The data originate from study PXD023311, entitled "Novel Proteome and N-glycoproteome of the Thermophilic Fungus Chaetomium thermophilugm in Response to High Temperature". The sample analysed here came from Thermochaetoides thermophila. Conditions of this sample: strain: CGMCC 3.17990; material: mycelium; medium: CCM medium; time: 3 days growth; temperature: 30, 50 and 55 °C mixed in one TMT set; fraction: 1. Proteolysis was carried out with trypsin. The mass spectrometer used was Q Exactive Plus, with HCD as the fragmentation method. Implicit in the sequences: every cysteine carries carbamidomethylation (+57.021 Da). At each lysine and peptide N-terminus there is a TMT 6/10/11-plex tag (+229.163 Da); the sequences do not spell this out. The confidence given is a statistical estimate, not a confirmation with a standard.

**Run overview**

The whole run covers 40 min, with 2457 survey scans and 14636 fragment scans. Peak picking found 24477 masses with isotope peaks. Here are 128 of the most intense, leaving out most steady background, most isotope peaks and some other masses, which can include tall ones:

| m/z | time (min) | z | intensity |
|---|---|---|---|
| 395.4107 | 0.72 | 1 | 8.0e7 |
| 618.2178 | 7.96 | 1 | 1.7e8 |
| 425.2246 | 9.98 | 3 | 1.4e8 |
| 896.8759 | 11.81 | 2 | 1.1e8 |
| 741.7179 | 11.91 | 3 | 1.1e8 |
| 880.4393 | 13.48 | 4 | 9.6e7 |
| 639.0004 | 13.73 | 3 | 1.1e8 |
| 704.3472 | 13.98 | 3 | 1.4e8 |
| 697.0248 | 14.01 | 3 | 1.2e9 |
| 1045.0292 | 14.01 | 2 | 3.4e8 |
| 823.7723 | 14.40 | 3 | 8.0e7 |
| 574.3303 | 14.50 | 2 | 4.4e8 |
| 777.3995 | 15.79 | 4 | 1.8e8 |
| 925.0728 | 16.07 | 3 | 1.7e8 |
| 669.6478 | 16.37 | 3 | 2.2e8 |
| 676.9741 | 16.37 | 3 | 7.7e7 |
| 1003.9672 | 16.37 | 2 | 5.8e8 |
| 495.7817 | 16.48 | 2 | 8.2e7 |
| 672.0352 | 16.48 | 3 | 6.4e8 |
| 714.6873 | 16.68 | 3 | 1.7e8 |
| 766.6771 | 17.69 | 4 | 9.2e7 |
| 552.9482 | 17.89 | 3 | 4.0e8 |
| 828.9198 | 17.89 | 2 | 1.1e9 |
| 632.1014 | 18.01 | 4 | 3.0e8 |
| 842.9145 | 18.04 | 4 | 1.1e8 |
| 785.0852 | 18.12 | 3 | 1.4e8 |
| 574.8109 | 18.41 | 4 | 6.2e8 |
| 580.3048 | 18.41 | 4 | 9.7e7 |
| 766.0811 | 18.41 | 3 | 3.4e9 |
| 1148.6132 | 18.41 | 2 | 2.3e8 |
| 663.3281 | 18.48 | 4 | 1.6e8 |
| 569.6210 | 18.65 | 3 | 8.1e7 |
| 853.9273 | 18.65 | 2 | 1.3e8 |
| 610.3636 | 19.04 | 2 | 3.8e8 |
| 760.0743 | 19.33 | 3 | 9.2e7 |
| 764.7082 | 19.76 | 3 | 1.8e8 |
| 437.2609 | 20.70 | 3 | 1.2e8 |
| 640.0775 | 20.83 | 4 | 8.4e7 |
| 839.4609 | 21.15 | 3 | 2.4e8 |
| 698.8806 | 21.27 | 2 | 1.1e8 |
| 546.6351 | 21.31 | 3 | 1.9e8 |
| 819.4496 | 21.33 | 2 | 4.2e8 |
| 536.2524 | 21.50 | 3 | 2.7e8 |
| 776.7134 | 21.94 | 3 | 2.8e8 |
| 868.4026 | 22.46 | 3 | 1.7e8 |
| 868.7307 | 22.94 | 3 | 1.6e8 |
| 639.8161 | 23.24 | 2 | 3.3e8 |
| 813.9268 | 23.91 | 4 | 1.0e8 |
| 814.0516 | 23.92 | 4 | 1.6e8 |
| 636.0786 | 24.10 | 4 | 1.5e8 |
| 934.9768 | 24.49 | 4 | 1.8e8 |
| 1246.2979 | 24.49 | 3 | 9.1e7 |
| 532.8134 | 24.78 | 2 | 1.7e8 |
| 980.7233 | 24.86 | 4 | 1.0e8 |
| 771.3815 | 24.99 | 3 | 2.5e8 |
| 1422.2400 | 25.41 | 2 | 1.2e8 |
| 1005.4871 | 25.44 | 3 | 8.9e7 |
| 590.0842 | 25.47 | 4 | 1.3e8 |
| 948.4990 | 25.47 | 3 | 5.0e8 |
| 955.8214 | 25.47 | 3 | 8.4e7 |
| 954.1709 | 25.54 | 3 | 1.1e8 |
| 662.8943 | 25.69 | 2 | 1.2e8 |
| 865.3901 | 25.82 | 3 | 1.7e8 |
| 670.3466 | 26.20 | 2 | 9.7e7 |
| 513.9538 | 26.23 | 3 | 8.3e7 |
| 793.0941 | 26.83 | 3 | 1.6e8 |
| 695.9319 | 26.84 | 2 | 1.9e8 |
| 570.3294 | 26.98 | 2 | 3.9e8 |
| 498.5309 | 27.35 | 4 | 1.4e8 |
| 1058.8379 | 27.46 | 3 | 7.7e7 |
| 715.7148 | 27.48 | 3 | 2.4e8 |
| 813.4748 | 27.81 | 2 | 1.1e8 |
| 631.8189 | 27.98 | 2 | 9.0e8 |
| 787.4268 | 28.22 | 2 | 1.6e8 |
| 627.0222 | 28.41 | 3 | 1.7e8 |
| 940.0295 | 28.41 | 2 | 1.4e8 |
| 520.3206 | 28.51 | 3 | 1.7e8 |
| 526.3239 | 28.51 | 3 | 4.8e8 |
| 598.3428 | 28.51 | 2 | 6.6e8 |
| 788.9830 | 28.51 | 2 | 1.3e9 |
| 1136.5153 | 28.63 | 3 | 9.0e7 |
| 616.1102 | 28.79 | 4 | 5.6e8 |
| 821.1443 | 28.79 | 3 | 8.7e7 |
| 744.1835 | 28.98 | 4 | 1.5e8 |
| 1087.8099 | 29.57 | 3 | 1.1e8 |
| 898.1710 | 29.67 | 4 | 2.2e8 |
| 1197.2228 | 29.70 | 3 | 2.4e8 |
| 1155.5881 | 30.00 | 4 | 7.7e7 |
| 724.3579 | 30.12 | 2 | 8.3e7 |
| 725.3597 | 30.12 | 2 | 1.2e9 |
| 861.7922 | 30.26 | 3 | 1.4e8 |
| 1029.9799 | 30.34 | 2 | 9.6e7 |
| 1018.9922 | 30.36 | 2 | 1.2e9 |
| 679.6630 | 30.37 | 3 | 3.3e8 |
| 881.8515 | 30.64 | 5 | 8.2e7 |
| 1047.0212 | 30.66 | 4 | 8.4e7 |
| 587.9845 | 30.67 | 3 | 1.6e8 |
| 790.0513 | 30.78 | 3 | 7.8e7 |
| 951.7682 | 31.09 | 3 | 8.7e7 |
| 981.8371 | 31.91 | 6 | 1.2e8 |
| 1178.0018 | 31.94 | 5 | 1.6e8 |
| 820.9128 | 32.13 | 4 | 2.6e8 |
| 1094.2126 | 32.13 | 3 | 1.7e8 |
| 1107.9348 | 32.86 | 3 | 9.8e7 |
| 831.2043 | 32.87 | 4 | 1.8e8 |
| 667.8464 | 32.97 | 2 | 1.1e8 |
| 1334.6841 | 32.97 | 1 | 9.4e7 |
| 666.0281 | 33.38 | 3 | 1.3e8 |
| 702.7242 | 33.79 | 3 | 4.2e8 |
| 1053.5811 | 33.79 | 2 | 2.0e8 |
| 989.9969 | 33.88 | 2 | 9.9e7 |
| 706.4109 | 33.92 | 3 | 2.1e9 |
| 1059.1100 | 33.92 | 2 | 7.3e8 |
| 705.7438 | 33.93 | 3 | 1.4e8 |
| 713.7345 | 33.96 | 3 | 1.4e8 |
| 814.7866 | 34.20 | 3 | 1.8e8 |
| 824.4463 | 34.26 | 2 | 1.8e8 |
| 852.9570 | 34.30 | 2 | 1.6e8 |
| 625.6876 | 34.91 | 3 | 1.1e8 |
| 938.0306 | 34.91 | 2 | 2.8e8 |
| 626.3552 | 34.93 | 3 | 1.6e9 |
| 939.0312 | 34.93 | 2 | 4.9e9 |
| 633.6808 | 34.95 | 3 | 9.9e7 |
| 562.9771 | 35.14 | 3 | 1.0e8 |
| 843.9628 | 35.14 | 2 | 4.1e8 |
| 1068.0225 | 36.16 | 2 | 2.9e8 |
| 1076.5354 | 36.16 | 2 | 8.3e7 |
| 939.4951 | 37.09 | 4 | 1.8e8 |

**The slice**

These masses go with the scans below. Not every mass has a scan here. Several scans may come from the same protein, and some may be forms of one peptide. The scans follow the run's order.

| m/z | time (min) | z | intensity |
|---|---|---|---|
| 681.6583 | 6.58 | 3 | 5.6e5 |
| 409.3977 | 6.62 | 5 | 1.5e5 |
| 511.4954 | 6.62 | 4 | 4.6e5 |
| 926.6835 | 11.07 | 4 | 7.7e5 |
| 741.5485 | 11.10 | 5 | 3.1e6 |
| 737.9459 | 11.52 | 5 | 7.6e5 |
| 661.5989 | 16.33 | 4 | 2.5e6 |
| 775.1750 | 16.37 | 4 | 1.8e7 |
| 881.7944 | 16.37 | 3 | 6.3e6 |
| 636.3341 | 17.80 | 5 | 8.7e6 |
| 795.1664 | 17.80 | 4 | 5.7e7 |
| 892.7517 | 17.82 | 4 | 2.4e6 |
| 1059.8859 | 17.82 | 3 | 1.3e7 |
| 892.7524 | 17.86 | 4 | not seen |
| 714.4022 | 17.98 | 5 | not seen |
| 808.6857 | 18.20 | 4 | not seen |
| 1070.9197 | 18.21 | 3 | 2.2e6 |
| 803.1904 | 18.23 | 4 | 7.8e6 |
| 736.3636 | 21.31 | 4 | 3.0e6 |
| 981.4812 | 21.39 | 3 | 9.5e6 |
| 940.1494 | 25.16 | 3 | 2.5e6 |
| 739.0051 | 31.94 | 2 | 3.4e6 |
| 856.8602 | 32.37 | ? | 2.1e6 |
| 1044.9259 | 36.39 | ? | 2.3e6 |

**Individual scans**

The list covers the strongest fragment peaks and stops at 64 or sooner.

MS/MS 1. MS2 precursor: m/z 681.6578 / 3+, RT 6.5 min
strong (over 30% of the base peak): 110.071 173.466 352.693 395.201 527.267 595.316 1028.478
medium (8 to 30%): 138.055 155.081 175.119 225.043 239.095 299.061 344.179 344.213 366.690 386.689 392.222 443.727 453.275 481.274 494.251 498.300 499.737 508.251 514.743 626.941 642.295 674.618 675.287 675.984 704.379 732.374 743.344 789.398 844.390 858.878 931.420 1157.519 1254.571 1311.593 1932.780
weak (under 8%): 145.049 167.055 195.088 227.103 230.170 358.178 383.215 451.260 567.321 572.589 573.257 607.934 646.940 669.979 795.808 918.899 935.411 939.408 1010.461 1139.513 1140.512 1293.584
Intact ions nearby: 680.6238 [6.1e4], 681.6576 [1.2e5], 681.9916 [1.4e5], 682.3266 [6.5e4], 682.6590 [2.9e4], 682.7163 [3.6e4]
Assignment: NHNHGPEPSTTN[Deamidated]GSHAR (confidence 0.99)
Peak annotations:
m/z 1028.478: y10
m/z 595.316: b3
m/z 395.201: b5^2
m/z 527.267: y5
m/z 110.071: Imm-H
m/z 732.374: b4
m/z 1311.593: y13
m/z 508.251: b7^2
m/z 931.420: y9
m/z 366.690: b4^2
m/z 344.213: b1
m/z 481.274: b2
m/z 789.398: b5
m/z 1254.571: y12
m/z 704.379: a4
m/z 642.295: y6
m/z 844.390: y8
m/z 743.344: y7
m/z 443.727: b6^2
m/z 155.081: internal-GP
m/z 175.119: y1
m/z 675.984: parent-NH3^3
m/z 499.737: b7-NH3^2
m/z 1157.519: y11
m/z 453.275: a2
m/z 386.689: b5-NH3^2
m/z 514.743: y10^2
m/z 1140.512: y11-H2O isotope
m/z 1010.461: y10-H2O
m/z 230.170: cleaved tag
m/z 1139.513: y11-H2O
m/z 358.178: b4-NH3^2
m/z 567.321: a3
m/z 227.103: internal-PE
m/z 383.215: y3
m/z 1293.584: y13-H2O
m/z 195.088: internal-HG

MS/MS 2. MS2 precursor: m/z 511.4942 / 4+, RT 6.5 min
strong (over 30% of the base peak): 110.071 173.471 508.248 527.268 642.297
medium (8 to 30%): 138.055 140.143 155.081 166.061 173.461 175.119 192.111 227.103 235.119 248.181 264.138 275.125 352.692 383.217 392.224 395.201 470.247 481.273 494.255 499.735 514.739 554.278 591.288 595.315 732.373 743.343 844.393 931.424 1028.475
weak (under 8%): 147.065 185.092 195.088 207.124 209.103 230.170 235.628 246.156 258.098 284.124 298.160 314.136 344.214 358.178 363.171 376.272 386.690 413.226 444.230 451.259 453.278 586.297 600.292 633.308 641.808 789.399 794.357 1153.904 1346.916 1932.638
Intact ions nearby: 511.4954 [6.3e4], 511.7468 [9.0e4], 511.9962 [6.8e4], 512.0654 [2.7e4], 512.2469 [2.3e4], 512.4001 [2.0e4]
The same neutral mass as scan 1, at another charge and at about the same time. Recurring here: scan 1's y3, y5, y6, y7, y8, y9, y10 and y10^2.
Assignment: NHNHGPEPSTTN[Deamidated]GSHAR (confidence 0.99)
Peak annotations:
m/z 110.071: Imm-H
m/z 508.248: b7^2
m/z 527.268: y5
m/z 642.297: y6
m/z 591.288: b9-H2O^2
m/z 1028.475: y10
m/z 595.315: b3
m/z 264.138: y5^2
m/z 743.343: y7
m/z 175.119: y1
m/z 395.201: b5^2
m/z 499.735: b7-NH3^2
m/z 383.217: y3
m/z 481.273: b2
m/z 732.373: b4
m/z 514.739: y10^2
m/z 931.424: y9
m/z 470.247: y4
m/z 844.393: y8
m/z 155.081: internal-GP
m/z 192.111: y3^2
m/z 227.103: internal-PE
m/z 235.628: y4^2
m/z 246.156: y2
m/z 284.124: internal-GPE
m/z 230.170: cleaved tag
m/z 789.399: b5
m/z 363.171: y7-H2O^2
m/z 386.690: b5-NH3^2
m/z 453.278: a2
m/z 298.160: b3^2
m/z 600.292: b9^2
m/z 358.178: b4-NH3^2
m/z 195.088: internal-HG
m/z 209.103: internal-HA
m/z 641.808: b10-H2O^2
m/z 344.214: b1
m/z 185.092: internal-PS
m/z 314.136: internal-EPS

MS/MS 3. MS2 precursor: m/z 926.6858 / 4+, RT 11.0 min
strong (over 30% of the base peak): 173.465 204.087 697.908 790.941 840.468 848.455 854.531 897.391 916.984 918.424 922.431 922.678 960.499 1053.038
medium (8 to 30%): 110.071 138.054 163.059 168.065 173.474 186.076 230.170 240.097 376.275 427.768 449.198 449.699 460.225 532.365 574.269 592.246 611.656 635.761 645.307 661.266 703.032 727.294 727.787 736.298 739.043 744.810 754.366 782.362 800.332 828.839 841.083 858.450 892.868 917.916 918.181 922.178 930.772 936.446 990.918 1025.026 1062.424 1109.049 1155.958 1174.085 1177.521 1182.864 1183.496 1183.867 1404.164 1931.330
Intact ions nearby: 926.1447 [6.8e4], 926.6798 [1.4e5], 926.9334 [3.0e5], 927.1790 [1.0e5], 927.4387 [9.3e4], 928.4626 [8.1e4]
Assignment: DDNAHDGGGDSSNQGQSHDADQQQRPPQGVK (confidence 0.99)
Peak annotations:
m/z 922.678: parent-NH3^4 isotope
m/z 922.431: parent-NH3^4
m/z 960.499: y15^2
m/z 848.455: y13^2
m/z 697.908: y10^2
m/z 790.941: y12^2
m/z 1053.038: y17^2
m/z 916.984: y14^2
m/z 854.531: y6
m/z 897.391: b6
m/z 230.170: cleaved tag
m/z 645.307: b4
m/z 592.246: b10^2
m/z 460.225: b2
m/z 800.332: b14^2
m/z 736.298: b13^2
m/z 1183.496: b10
m/z 110.071: Imm-H
m/z 782.362: b5
m/z 828.839: b15^2
m/z 1174.085: y19^2
m/z 892.868: b16^2
m/z 841.083: y21^3
m/z 727.787: b13-NH3^2
m/z 449.198: b6^2
m/z 376.275: y1
m/z 611.656: y14^3
m/z 1404.164: y25^2
m/z 936.446: y25^3
m/z 922.178: parent-H2O^4
m/z 727.294: b13-H2O^2
m/z 754.366: a5
m/z 427.768: y6^2
m/z 574.269: b3
m/z 1062.424: b19^2
m/z 532.365: y3
m/z 635.761: b11^2

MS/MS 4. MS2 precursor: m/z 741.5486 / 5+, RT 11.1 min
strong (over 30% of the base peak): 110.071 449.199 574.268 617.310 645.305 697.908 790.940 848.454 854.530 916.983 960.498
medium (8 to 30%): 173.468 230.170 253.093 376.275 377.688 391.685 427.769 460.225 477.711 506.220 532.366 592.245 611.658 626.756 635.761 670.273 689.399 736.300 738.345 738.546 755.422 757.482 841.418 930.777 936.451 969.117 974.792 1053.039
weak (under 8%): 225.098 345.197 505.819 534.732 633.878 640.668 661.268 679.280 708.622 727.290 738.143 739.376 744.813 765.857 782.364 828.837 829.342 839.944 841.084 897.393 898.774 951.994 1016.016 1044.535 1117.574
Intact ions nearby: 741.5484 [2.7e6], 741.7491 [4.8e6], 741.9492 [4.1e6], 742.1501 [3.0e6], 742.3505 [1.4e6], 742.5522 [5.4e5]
The same neutral mass as scan 3, in a different charge state and at about the same time. The peaks in common include that scan's y12^2, y13^2, y14^2, y14^3, y15^2, y17^2, y21^3 and y25^3.
Assignment: DDNAHDGGGDSSNQGQSHDADQQQRPPQGVK (confidence 0.99)
Peak annotations:
m/z 645.305: b4
m/z 110.071: Imm-H
m/z 848.454: y13^2
m/z 790.940: y12^2
m/z 449.199: b6^2
m/z 697.908: y10^2
m/z 960.498: y15^2
m/z 617.310: a4
m/z 574.268: b3
m/z 854.530: y6
m/z 916.983: y14^2
m/z 1053.039: y17^2
m/z 460.225: b2
m/z 755.422: y11^2
m/z 592.245: b10^2
m/z 738.345: parent-NH3^5 isotope
m/z 736.300: b13^2
m/z 391.685: b5^2
m/z 427.769: y6^2
m/z 253.093: internal-HD
m/z 841.418: y21^3 isotope
m/z 974.792: y26^3
m/z 670.273: b18^3
m/z 376.275: y1
m/z 635.761: b11^2
m/z 936.451: y25^3
m/z 506.220: b8^2
m/z 611.658: y14^3
m/z 477.711: b7^2
m/z 230.170: cleaved tag
m/z 626.756: b11-H2O^2
m/z 532.366: y3
m/z 738.546: parent-NH3^5 2nd isotope
m/z 689.399: y10-NH3^2
m/z 757.482: y5
m/z 534.732: b9^2
m/z 633.878: y9^2
m/z 897.393: b6
m/z 829.342: b15^2 isotope
m/z 782.364: b5
m/z 1016.016: y16-NH3^2
m/z 727.290: b13-H2O^2
m/z 738.143: parent-NH3^5
m/z 505.819: y7^2
m/z 640.668: y15^3
m/z 708.622: b19^3
m/z 828.837: b15^2
m/z 841.084: y21^3
m/z 679.280: b12^2
m/z 839.944: y13-NH3^2
m/z 1044.535: y17-NH3^2
m/z 225.098: internal-SH
m/z 345.197: b1
m/z 951.994: y15-NH3^2

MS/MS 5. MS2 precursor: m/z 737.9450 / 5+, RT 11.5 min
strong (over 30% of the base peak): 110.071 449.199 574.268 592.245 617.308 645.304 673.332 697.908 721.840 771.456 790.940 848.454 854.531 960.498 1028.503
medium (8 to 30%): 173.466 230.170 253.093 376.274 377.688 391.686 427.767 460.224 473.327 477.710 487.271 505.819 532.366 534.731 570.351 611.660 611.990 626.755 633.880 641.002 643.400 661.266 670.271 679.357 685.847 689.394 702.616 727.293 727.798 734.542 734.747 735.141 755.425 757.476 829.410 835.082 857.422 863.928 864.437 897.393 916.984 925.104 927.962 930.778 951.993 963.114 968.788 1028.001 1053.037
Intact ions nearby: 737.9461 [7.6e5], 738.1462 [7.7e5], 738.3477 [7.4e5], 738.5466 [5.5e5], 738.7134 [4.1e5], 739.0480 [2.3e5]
Compared with scan 4, this peptide measures about 18.02 Da lighter. The peaks in common include that scan's y10^2, y11^2, y12^2, y13^2, y14^2, y14^3, y15^2 and y17^2. Shifted by that mass, divided by the ion's charge: scan 4's b11^2 to 626.755, b12^2 to 670.271, b13^2 to 727.293, b19^3 to 702.616, y21^3 to 835.082.
Assignment: DDNAHDGGGDS[Dehydrated]SNQGQSHDADQQQRPPQGVK (confidence 0.80); or DDNAHDGGGDSS[Dehydrated]NQGQSHDADQQQRPPQGVK (confidence 0.10)
The fragments leave the site open.
Peak annotations for the first candidate:
m/z 110.071: Imm-H
m/z 645.304: b4
m/z 848.454: y13^2
m/z 592.245: b10^2
m/z 790.940: y12^2
m/z 449.199: b6^2
m/z 697.908: y10^2
m/z 854.531: y6
m/z 617.308: a4
m/z 574.268: b3
m/z 960.498: y15^2
m/z 230.170: cleaved tag
m/z 916.984: y14^2
m/z 460.224: b2
m/z 643.400: y4-NH3
m/z 626.755: b11^2
m/z 1053.037: y17^2
m/z 755.425: y11^2
m/z 477.710: b7^2
m/z 427.767: y6^2
m/z 835.082: y21^3
m/z 376.274: y1
m/z 391.686: b5^2
m/z 253.093: internal-HD
m/z 734.542: parent-NH3^5
m/z 670.271: b12^2
m/z 951.993: y15-NH3^2
m/z 689.394: y10-NH3^2
m/z 611.990: y14^3 isotope
m/z 757.476: y5
m/z 727.798: b13^2 isotope
m/z 702.616: b19^3
m/z 968.788: y26^3
m/z 633.880: y9^2
m/z 534.731: b9^2
m/z 532.366: y3
m/z 897.393: b6
m/z 611.660: y14^3
m/z 727.293: b13^2
m/z 661.266: b12-H2O^2
m/z 505.819: y7^2
m/z 734.747: parent-NH3^5 isotope

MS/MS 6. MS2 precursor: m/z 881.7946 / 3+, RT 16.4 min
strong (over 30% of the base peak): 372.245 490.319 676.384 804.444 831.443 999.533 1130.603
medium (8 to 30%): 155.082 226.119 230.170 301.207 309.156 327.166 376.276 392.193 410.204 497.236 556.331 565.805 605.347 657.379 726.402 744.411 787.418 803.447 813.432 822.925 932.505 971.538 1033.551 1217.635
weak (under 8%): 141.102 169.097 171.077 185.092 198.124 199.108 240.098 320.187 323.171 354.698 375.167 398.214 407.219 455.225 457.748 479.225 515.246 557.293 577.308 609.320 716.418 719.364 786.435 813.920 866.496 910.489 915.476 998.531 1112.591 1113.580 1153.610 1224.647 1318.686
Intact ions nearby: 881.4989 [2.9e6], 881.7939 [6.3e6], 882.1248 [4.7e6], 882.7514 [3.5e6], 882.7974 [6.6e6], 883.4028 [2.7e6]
Assignment: AAPSTSSPAPGATTSPTQQADNK (confidence 0.99)
Peak annotations:
m/z 999.533: b9
m/z 831.443: b7
m/z 1130.603: y8
m/z 490.319: y2
m/z 676.384: y4
m/z 372.245: b2
m/z 804.444: y5
m/z 813.432: b7-H2O
m/z 605.347: y3
m/z 309.156: internal-PTQ-H2O
m/z 230.170: cleaved tag
m/z 971.538: a9
m/z 226.119: internal-APG
m/z 744.411: b6
m/z 327.166: internal-PTQ
m/z 155.082: internal-PG
m/z 376.276: y1
m/z 565.805: y8^2
m/z 1217.635: y9
m/z 657.379: b5
m/z 822.925: y14^2
m/z 803.447: a7
m/z 932.505: y6
m/z 556.331: b4
m/z 1033.551: y7
m/z 301.207: b1
m/z 787.418: y5-NH3
m/z 726.402: b6-H2O
m/z 915.476: y6-NH3
m/z 1113.580: y8-NH3
m/z 185.092: internal-PS
m/z 169.097: internal-AP
m/z 1224.647: b12
m/z 457.748: y6-H2O^2
m/z 813.920: y14-H2O^2
m/z 323.171: internal-PAPG
m/z 455.225: internal-PTQQ
m/z 1112.591: y8-H2O
m/z 609.320: y9^2
m/z 1318.686: y10
m/z 1153.610: b11
m/z 786.435: y5-H2O
m/z 515.246: internal-PGATTS
m/z 716.418: a6
m/z 557.293: y8-NH3^2
m/z 141.102: internal-AP-CO
m/z 199.108: internal-PT
m/z 910.489: b8-H2O

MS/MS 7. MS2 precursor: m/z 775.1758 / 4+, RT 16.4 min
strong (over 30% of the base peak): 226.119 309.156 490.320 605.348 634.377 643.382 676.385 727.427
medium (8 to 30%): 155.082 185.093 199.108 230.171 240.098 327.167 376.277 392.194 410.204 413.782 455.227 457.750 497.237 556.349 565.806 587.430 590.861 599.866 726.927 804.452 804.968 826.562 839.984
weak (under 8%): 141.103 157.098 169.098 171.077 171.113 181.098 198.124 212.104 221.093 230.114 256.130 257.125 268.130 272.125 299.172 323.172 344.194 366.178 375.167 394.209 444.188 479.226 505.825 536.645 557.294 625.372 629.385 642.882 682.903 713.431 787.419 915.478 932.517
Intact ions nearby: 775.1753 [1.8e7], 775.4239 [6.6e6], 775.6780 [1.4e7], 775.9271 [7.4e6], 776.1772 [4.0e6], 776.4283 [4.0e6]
Against scan 6, the neutral mass is about 454.31 Da heavier. The two peak together, so the shorter may have broken off the longer in the ion source. Recurring here: that scan's y1, y2, y3, y4, y5 and y8^2. Shifted by that mass: that scan's b2 to 826.562 (b4 here).
Assignment: KPAAPSTSSPAPGATTSPTQQADNK (confidence 0.99)
Peak annotations:
m/z 727.427: b11^2
m/z 643.382: b9^2
m/z 634.377: b9-H2O^2
m/z 490.320: y2
m/z 676.385: y4
m/z 309.156: internal-PTQ-H2O
m/z 605.348: y3
m/z 226.119: internal-APG
m/z 230.171: cleaved tag
m/z 327.167: internal-PTQ
m/z 804.452: y5
m/z 565.806: y8^2
m/z 587.430: b1
m/z 376.277: y1
m/z 599.866: b8^2
m/z 155.082: internal-PG
m/z 413.782: b4^2
m/z 185.093: internal-PS
m/z 556.349: b7^2
m/z 839.984: b14^2
m/z 590.861: b8-H2O^2
m/z 826.562: b4
m/z 455.227: internal-PTQQ
m/z 199.108: internal-PT
m/z 457.750: y6-H2O^2
m/z 557.294: y8-NH3^2
m/z 505.825: b6^2
m/z 323.172: internal-PAPG
m/z 682.903: b10-H2O^2
m/z 169.098: internal-PA
m/z 171.113: internal-PT-CO
m/z 787.419: y5-NH3
m/z 257.125: internal-QQ
m/z 915.478: y6-NH3
m/z 272.125: internal-SSP
m/z 181.098: internal-PT-H2O
m/z 141.103: internal-PA-CO
m/z 394.209: y5-NH3^2
m/z 230.114: internal-TQ
m/z 256.130: internal-APS
m/z 212.104: internal-TQ-H2O
m/z 157.098: internal-PS-CO

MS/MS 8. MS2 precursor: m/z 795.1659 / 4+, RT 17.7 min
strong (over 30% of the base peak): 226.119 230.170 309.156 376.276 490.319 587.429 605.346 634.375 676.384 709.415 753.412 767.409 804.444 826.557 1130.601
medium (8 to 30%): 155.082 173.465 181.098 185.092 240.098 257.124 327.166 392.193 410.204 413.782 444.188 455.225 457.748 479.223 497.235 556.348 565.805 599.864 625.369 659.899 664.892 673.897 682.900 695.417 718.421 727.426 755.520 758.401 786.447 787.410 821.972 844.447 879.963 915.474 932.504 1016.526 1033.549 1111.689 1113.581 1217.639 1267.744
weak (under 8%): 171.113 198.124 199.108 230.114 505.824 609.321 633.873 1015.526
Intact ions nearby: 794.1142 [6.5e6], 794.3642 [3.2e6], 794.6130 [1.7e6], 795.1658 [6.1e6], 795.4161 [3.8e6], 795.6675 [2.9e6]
Against scan 7, the neutral mass is about 79.96 Da heavier. Recurring here: scan 7's b7^2, b8^2, y1, y2, y3, y4, y5 and y8^2. Shifted by that mass, divided by the ion's charge: scan 7's b11^2 to 767.409, b14^2 to 879.963.
Assignment: KPAAPSTSS[Phospho]PAPGATTSPTQQADNK (confidence 0.95)
Peak annotations:
m/z 634.375: b9-H3PO4^2
m/z 767.409: b11^2
m/z 676.384: y4
m/z 605.346: y3
m/z 490.319: y2
m/z 587.429: b1
m/z 804.444: y5
m/z 1130.601: y8
m/z 230.170: cleaved tag
m/z 826.557: b4
m/z 309.156: internal-PTQ-H2O
m/z 376.276: y1
m/z 226.119: internal-APG
m/z 327.166: internal-PTQ
m/z 718.421: b11-H3PO4^2
m/z 565.805: y8^2
m/z 155.082: internal-PG
m/z 787.410: y5-NH3
m/z 556.348: b7^2
m/z 1033.549: y7
m/z 1111.689: b7
m/z 1267.744: b9-H3PO4
m/z 915.474: y6-NH3
m/z 932.504: y6
m/z 599.864: b8^2
m/z 455.225: internal-PTQQ
m/z 879.963: b14^2
m/z 1113.581: y8-NH3
m/z 844.447: b13^2
m/z 758.401: b11-H2O^2
m/z 185.092: internal-PS
m/z 682.900: b10-H3PO4^2
m/z 413.782: b4^2
m/z 1217.639: y9
m/z 755.520: b3
m/z 1016.526: y7-NH3
m/z 457.748: y6-H2O^2
m/z 181.098: internal-PT-H2O
m/z 257.124: internal-QQ
m/z 230.114: internal-TQ
m/z 505.824: b6^2
m/z 609.321: y9^2
m/z 199.108: internal-PT
m/z 171.113: internal-PT-CO

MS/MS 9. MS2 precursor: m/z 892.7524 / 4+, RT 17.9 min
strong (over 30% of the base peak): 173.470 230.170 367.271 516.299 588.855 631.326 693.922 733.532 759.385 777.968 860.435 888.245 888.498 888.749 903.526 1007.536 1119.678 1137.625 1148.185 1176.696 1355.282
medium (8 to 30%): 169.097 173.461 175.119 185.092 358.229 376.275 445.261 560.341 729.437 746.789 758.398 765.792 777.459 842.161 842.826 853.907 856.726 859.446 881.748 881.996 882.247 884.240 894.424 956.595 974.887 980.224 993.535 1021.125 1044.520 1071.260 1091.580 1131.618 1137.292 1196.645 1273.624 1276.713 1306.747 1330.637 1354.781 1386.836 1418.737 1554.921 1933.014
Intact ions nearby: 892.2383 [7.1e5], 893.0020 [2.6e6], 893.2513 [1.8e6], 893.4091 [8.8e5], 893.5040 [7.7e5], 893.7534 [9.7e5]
Assignment: QSAN[Deamidated]QTPSTQGPTQKPAPIGPSSDKK (confidence 0.99)
Peak annotations:
m/z 631.326: b4
m/z 230.170: cleaved tag
m/z 777.968: y11^2
m/z 888.749: parent-NH3^4 isotope
m/z 693.922: y9^2
m/z 1007.536: b15^2
m/z 367.271: y2^2
m/z 860.435: b6
m/z 588.855: y7^2
m/z 888.498: parent-NH3^4
m/z 1176.696: y7
m/z 1119.678: y6
m/z 759.385: b5
m/z 1355.282: y20^2 isotope
m/z 1148.185: y16^2
m/z 888.245: parent-H2O^4
m/z 903.526: y20^3
m/z 733.532: y2
m/z 516.299: b3
m/z 1386.836: y9
m/z 765.792: y16^3
m/z 358.229: b1
m/z 560.341: y6^2
m/z 746.789: y15^3
m/z 1273.624: b10
m/z 956.595: y12^2
m/z 1354.781: y20^2
m/z 1554.921: y11
m/z 445.261: b2
m/z 1196.645: b19^2
m/z 376.275: y1
m/z 1330.637: b11
m/z 1044.520: b8
m/z 1091.580: b17^2
m/z 842.161: y18^3
m/z 185.092: internal-PS
m/z 729.437: y10^2
m/z 169.097: internal-PA

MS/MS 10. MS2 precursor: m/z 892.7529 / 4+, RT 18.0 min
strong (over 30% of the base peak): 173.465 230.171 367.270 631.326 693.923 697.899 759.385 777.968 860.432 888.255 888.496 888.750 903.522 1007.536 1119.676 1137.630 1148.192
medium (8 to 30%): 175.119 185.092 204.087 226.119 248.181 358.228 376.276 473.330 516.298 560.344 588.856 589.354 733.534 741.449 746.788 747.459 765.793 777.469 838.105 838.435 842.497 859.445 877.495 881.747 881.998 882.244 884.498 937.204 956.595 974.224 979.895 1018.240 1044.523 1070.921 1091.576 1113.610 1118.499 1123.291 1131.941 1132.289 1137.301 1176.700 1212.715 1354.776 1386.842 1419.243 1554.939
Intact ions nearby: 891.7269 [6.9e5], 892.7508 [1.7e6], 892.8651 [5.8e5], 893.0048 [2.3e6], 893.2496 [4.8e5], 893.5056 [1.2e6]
Same precursor as scan 9 and at about the same time. The peaks in common include that scan's y11, y11^2, y12^2, y15^3, y16^2, y16^3, y20^2 and y20^3.
Assignment: QSAN[Deamidated]QTPSTQGPTQKPAPIGPSSDKK (confidence 0.98)
Peak annotations:
m/z 631.326: b4
m/z 230.171: cleaved tag
m/z 777.968: y11^2
m/z 693.923: y9^2
m/z 860.432: b6
m/z 888.750: parent-NH3^4 isotope
m/z 1007.536: b15^2
m/z 367.270: y2^2
m/z 888.496: parent-NH3^4
m/z 903.522: y20^3
m/z 1148.192: y16^2
m/z 1119.676: y6
m/z 759.385: b5
m/z 888.255: parent-H2O^4
m/z 765.793: y16^3
m/z 1176.700: y7
m/z 560.344: y6^2
m/z 589.354: y7^2 isotope
m/z 376.276: y1
m/z 588.856: y7^2
m/z 358.228: b1
m/z 516.298: b3
m/z 733.534: y2
m/z 1354.776: y20^2
m/z 1554.939: y11
m/z 937.204: y21^3
m/z 746.788: y15^3
m/z 956.595: y12^2
m/z 1386.842: y9
m/z 979.895: y22^3
m/z 1091.576: b17^2
m/z 1044.523: b8
m/z 1018.240: y23^3
m/z 185.092: internal-PS
m/z 1070.921: y25^3

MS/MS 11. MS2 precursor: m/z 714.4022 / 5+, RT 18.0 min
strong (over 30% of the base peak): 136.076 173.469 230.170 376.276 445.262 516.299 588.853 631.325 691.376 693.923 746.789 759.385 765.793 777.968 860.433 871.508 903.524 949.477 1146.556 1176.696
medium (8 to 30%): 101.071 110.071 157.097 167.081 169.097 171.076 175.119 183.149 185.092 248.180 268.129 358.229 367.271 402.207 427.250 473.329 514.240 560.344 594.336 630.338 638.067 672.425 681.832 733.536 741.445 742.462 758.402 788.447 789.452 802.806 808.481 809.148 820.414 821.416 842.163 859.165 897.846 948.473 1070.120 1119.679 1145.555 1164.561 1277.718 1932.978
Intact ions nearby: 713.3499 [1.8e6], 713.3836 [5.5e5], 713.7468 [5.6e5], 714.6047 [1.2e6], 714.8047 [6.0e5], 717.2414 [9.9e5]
Same neutral mass as scan 9, at another charge and at about the same time. The peaks in common include that scan's y7, y7^2, y9^2, y11^2, y15^3, y16^3, y18^3 and y20^3.
Assignment: QSAN[Deamidated]QTPSTQGPTQKPAPIGPSSDKK (confidence 0.95); or QSANQ[Deamidated]TPSTQGPTQKPAPIGPSSDKK (confidence 0.05)
The fragments leave the site open.
Peak annotations for the first candidate:
m/z 759.385: b5
m/z 765.793: y16^3
m/z 588.853: y7^2
m/z 230.170: cleaved tag
m/z 693.923: y9^2
m/z 860.433: b6
m/z 631.325: b4
m/z 516.299: b3
m/z 777.968: y11^2
m/z 746.789: y15^3
m/z 903.524: y20^3
m/z 376.276: y1
m/z 445.262: b2
m/z 1176.696: y7
m/z 842.163: y18^3
m/z 1145.555: b9
m/z 560.344: y6^2
m/z 367.271: y2^2
m/z 808.481: y17^3
m/z 169.097: internal-PA
m/z 1119.679: y6
m/z 358.229: b1
m/z 101.071: Imm-Q
m/z 638.067: y12^3
m/z 185.092: internal-PS
m/z 427.250: b2-H2O
m/z 157.097: internal-PS-CO
m/z 167.081: internal-PS-H2O
m/z 733.536: y2

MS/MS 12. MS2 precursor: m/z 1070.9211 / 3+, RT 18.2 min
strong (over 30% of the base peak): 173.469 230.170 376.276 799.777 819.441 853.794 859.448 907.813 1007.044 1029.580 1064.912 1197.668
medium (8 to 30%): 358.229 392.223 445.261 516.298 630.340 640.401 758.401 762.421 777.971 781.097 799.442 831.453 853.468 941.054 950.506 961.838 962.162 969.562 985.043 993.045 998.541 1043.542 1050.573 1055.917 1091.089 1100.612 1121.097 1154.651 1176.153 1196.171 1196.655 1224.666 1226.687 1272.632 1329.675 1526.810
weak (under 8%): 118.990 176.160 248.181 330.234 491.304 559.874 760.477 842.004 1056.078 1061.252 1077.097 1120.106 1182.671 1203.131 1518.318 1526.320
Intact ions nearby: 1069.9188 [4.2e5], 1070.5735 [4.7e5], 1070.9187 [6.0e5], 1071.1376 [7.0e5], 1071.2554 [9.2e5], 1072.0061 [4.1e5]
Assignment: QSANQTPSTQGPTQKPAPIGPSSDK isolated at M+1 (confidence 0.99)
Peak annotations:
m/z 230.170: cleaved tag
m/z 1197.668: y10
m/z 376.276: y1
m/z 819.441: y6
m/z 1029.580: y8
m/z 1007.044: b15^2
m/z 859.448: b6
m/z 1064.912: parent-NH3^3
m/z 762.421: y5
m/z 1176.153: y19^2
m/z 758.401: b5
m/z 358.229: b1
m/z 1091.089: b17^2
m/z 630.340: b4
m/z 516.298: b3
m/z 969.562: y15^2
m/z 831.453: a6
m/z 445.261: b2
m/z 1043.542: b8
m/z 1272.632: b10
m/z 777.971: y11^2
m/z 941.054: y14^2
m/z 1100.612: y9
m/z 1329.675: b11
m/z 1196.171: b19^2
m/z 998.541: b15-NH3^2
m/z 1224.666: b20^2
m/z 1226.687: y20^2
m/z 842.004: y12^2
m/z 491.304: y2
m/z 330.234: a1

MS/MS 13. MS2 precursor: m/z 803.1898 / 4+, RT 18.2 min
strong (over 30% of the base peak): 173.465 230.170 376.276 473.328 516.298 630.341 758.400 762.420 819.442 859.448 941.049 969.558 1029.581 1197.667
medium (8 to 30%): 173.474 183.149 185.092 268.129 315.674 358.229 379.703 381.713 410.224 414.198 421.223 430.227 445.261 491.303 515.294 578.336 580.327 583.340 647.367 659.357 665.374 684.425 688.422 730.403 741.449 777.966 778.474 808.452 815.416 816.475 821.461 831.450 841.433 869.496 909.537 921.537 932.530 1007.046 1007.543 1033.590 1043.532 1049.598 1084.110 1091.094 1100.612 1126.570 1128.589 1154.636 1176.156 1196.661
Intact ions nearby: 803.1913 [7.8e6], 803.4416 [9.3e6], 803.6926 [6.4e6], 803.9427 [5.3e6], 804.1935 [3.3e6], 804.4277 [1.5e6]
Against scan 11, this peptide measures about 358.24 Da lighter. Recurring here: scan 11's b1, b2, b3 and y1.
Assignment: QSANQTPSTQGPTQKPAPIGPSSDK (confidence 0.99)
Peak annotations:
m/z 859.448: b6
m/z 819.442: y6
m/z 758.400: b5
m/z 969.558: y15^2
m/z 376.276: y1
m/z 1029.581: y8
m/z 230.170: cleaved tag
m/z 1197.667: y10
m/z 762.420: y5
m/z 941.049: y14^2
m/z 630.341: b4
m/z 516.298: b3
m/z 1176.156: y19^2
m/z 515.294: y8^2
m/z 358.229: b1
m/z 445.261: b2
m/z 665.374: y4
m/z 578.336: y3
m/z 831.450: a6
m/z 932.530: y7
m/z 1007.543: b15^2 isotope
m/z 778.474: y11^2 isotope
m/z 1033.590: y16^2
m/z 491.303: y2
m/z 381.713: y5^2
m/z 1091.094: b17^2
m/z 841.433: b6-H2O
m/z 185.092: internal-PS
m/z 414.198: internal-QTPS
m/z 777.966: y11^2
m/z 730.403: a5
m/z 684.425: internal-PTQK
m/z 1007.046: b15^2
m/z 1084.110: y17^2
m/z 1126.570: b9-H2O
m/z 1100.612: y9
m/z 410.224: y6^2
m/z 1043.532: b8

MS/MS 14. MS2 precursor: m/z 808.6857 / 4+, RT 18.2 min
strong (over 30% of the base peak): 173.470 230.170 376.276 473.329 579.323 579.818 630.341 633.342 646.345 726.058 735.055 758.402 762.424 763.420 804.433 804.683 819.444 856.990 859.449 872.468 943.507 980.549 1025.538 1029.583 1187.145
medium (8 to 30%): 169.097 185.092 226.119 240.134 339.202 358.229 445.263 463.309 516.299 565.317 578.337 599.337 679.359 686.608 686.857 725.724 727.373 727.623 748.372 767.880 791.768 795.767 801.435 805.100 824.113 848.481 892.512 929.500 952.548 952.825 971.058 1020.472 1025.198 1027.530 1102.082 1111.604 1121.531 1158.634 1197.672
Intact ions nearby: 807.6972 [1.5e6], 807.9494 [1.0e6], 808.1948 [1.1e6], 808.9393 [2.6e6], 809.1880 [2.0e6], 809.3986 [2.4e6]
Assignment: unidentified

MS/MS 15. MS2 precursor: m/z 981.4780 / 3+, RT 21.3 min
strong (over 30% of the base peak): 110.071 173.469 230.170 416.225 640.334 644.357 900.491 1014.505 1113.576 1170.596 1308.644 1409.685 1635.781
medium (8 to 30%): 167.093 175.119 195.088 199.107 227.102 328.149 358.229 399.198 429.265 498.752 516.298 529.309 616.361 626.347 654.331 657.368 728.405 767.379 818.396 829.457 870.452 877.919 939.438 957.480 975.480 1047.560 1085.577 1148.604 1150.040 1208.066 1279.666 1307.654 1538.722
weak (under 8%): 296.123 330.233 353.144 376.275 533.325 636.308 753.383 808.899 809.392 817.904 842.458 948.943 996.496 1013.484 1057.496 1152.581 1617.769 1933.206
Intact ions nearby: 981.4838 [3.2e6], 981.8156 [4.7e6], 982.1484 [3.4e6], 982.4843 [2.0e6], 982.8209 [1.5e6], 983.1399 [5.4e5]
Assignment: QASQPESGVGHPETCTFATAQLPSGR (confidence 0.99)
Peak annotations:
m/z 644.357: b4
m/z 1170.596: b10
m/z 110.071: Imm-H
m/z 1635.781: y15
m/z 416.225: y4
m/z 1014.505: b8
m/z 1113.576: b9
m/z 1308.644: y12
m/z 900.491: y9
m/z 230.170: cleaved tag
m/z 1409.685: y13
m/z 167.093: internal-GH-CO
m/z 870.452: b6
m/z 829.457: y8
m/z 654.331: b11^2
m/z 1148.604: y11
m/z 1047.560: y10
m/z 227.102: internal-PE
m/z 358.229: b1
m/z 1307.654: b11
m/z 728.405: y7
m/z 429.265: b2
m/z 516.298: b3
m/z 957.480: b7
m/z 818.396: y15^2
m/z 529.309: y5
m/z 1279.666: a11
m/z 399.198: y4-NH3
m/z 616.361: a4
m/z 175.119: y1
m/z 1085.577: a9
m/z 657.368: y6
m/z 626.347: b4-H2O
m/z 195.088: internal-GH
m/z 1150.040: y22^2
m/z 877.919: y16-H2O^2
m/z 1538.722: y14
m/z 199.107: internal-PE-CO
m/z 939.438: b16-H2O^2
m/z 975.480: parent-H2O^3
m/z 328.149: internal-PET
m/z 767.379: b13^2
m/z 1152.581: b10-H2O
m/z 1057.496: b18^2
m/z 809.392: b14-NH3^2
m/z 330.233: a1
m/z 842.458: a6
m/z 1617.769: b14-NH3
m/z 996.496: b8-H2O
m/z 817.904: b14^2
m/z 808.899: b14-H2O^2

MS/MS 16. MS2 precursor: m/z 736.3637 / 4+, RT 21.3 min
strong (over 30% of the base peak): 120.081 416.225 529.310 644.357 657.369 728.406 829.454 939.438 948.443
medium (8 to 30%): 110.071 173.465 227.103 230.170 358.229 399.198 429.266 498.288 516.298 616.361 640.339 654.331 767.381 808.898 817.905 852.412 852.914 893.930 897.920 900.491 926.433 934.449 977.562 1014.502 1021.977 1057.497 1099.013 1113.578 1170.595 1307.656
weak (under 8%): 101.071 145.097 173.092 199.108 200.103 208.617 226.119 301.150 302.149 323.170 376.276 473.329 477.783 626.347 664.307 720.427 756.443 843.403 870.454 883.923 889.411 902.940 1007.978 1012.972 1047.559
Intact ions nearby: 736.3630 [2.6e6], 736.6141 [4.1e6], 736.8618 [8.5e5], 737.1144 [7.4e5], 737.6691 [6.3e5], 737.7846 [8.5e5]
Same neutral mass as scan 15, in a different charge state and at about the same time. Recurring here: that scan's b18^2, y4, y5, y6, y7, y8, y9 and y10.
Assignment: QASQPESGVGHPETCTFATAQLPSGR (confidence 0.99)
Peak annotations:
m/z 416.225: y4
m/z 644.357: b4
m/z 939.438: b16-H2O^2
m/z 120.081: Imm-F
m/z 829.454: y8
m/z 657.369: y6
m/z 529.310: y5
m/z 728.406: y7
m/z 948.443: b16^2
m/z 900.491: y9
m/z 1307.656: b11
m/z 640.339: y6-NH3
m/z 897.920: b15^2
m/z 516.298: b3
m/z 399.198: y4-NH3
m/z 654.331: b11^2
m/z 358.229: b1
m/z 227.103: internal-PE
m/z 429.266: b2
m/z 767.381: b13^2
m/z 230.170: cleaved tag
m/z 1170.595: b10
m/z 1021.977: b17^2
m/z 1057.497: b18^2
m/z 1099.013: b19-H2O^2
m/z 817.905: b14^2
m/z 498.288: b3-H2O
m/z 1014.502: b8
m/z 1113.578: b9
m/z 808.898: b14-H2O^2
m/z 110.071: Imm-H
m/z 616.361: a4
m/z 208.617: y4^2
m/z 889.411: b15-NH3^2
m/z 173.092: internal-AT
m/z 1047.559: y10
m/z 200.103: y4-NH3^2
m/z 145.097: internal-AT-CO
m/z 870.454: b6
m/z 1012.972: b17-H2O^2
m/z 226.119: internal-QP
m/z 101.071: Imm-Q
m/z 199.108: internal-PE-CO
m/z 626.347: b4-H2O
m/z 302.149: y3-NH3
m/z 301.150: internal-TAQ

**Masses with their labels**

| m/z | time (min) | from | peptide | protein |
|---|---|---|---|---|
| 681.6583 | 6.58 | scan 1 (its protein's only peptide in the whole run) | NHNHGPEPSTTN[Deamidated]GSHAR | Sorting nexin MVP1 (G0SFU7) (rests on one peptide) |
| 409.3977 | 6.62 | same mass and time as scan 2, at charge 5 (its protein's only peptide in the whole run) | NHNHGPEPSTTN[Deamidated]GSHAR | Sorting nexin MVP1 (G0SFU7) (rests on one peptide) |
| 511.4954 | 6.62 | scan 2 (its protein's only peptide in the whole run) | NHNHGPEPSTTN[Deamidated]GSHAR | Sorting nexin MVP1 (G0SFU7) (rests on one peptide) |
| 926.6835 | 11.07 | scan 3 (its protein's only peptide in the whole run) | DDNAHDGGGDSSNQGQSHDADQQQRPPQGVK | RRM domain-containing protein (G0S1C9) (rests on one peptide) |
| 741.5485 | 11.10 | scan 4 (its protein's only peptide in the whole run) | DDNAHDGGGDSSNQGQSHDADQQQRPPQGVK | RRM domain-containing protein (G0S1C9) (rests on one peptide) |
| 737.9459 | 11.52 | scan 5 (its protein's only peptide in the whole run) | DDNAHDGGGDS[Dehydrated]SNQGQSHDADQQQRPPQGVK (site uncertain) | RRM domain-containing protein (G0S1C9) (rests on one peptide) |
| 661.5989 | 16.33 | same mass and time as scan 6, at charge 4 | AAPSTSSPAPGATTSPTQQADNK | Uncharacterized protein (G0RZ59) |
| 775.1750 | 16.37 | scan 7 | KPAAPSTSSPAPGATTSPTQQADNK | Uncharacterized protein (G0RZ59) |
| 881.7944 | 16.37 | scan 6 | AAPSTSSPAPGATTSPTQQADNK | Uncharacterized protein (G0RZ59) |
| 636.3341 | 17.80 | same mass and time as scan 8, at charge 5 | KPAAPSTSS[Phospho]PAPGATTSPTQQADNK | Uncharacterized protein (G0RZ59) |
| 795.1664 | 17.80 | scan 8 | KPAAPSTSS[Phospho]PAPGATTSPTQQADNK | Uncharacterized protein (G0RZ59) |
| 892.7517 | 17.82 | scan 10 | QSAN[Deamidated]QTPSTQGPTQKPAPIGPSSDKK | Uncharacterized protein (G0RZ59) |
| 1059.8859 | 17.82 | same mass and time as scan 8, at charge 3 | KPAAPSTSS[Phospho]PAPGATTSPTQQADNK | Uncharacterized protein (G0RZ59) |
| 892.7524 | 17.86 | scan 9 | QSAN[Deamidated]QTPSTQGPTQKPAPIGPSSDKK | Uncharacterized protein (G0RZ59) |
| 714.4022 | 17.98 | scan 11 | QSAN[Deamidated]QTPSTQGPTQKPAPIGPSSDKK (site uncertain) | Uncharacterized protein (G0RZ59) |
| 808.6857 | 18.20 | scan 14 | unknown | - |
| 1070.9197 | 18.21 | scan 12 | QSANQTPSTQGPTQKPAPIGPSSDK isolated at M+1 | Uncharacterized protein (G0RZ59) |
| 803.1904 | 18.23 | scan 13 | QSANQTPSTQGPTQKPAPIGPSSDK | Uncharacterized protein (G0RZ59) |
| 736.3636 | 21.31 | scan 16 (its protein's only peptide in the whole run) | QASQPESGVGHPETCTFATAQLPSGR | pyridoxal 5'-phosphate synthase (G0S578) (rests on one peptide) |
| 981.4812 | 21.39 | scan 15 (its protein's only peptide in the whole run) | QASQPESGVGHPETCTFATAQLPSGR | pyridoxal 5'-phosphate synthase (G0S578) (rests on one peptide) |
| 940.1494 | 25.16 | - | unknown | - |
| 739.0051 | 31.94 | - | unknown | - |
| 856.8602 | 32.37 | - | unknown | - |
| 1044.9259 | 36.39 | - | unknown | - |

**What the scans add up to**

- Scans 6, 7, 8, 9, 10, 11, 12 and 13: 4 peptides of Uncharacterized protein (CTHT_0001800, G0RZ59, Chaetomium thermophilum). These scans cover residues 229-254 and 294-318 of its 588 residues.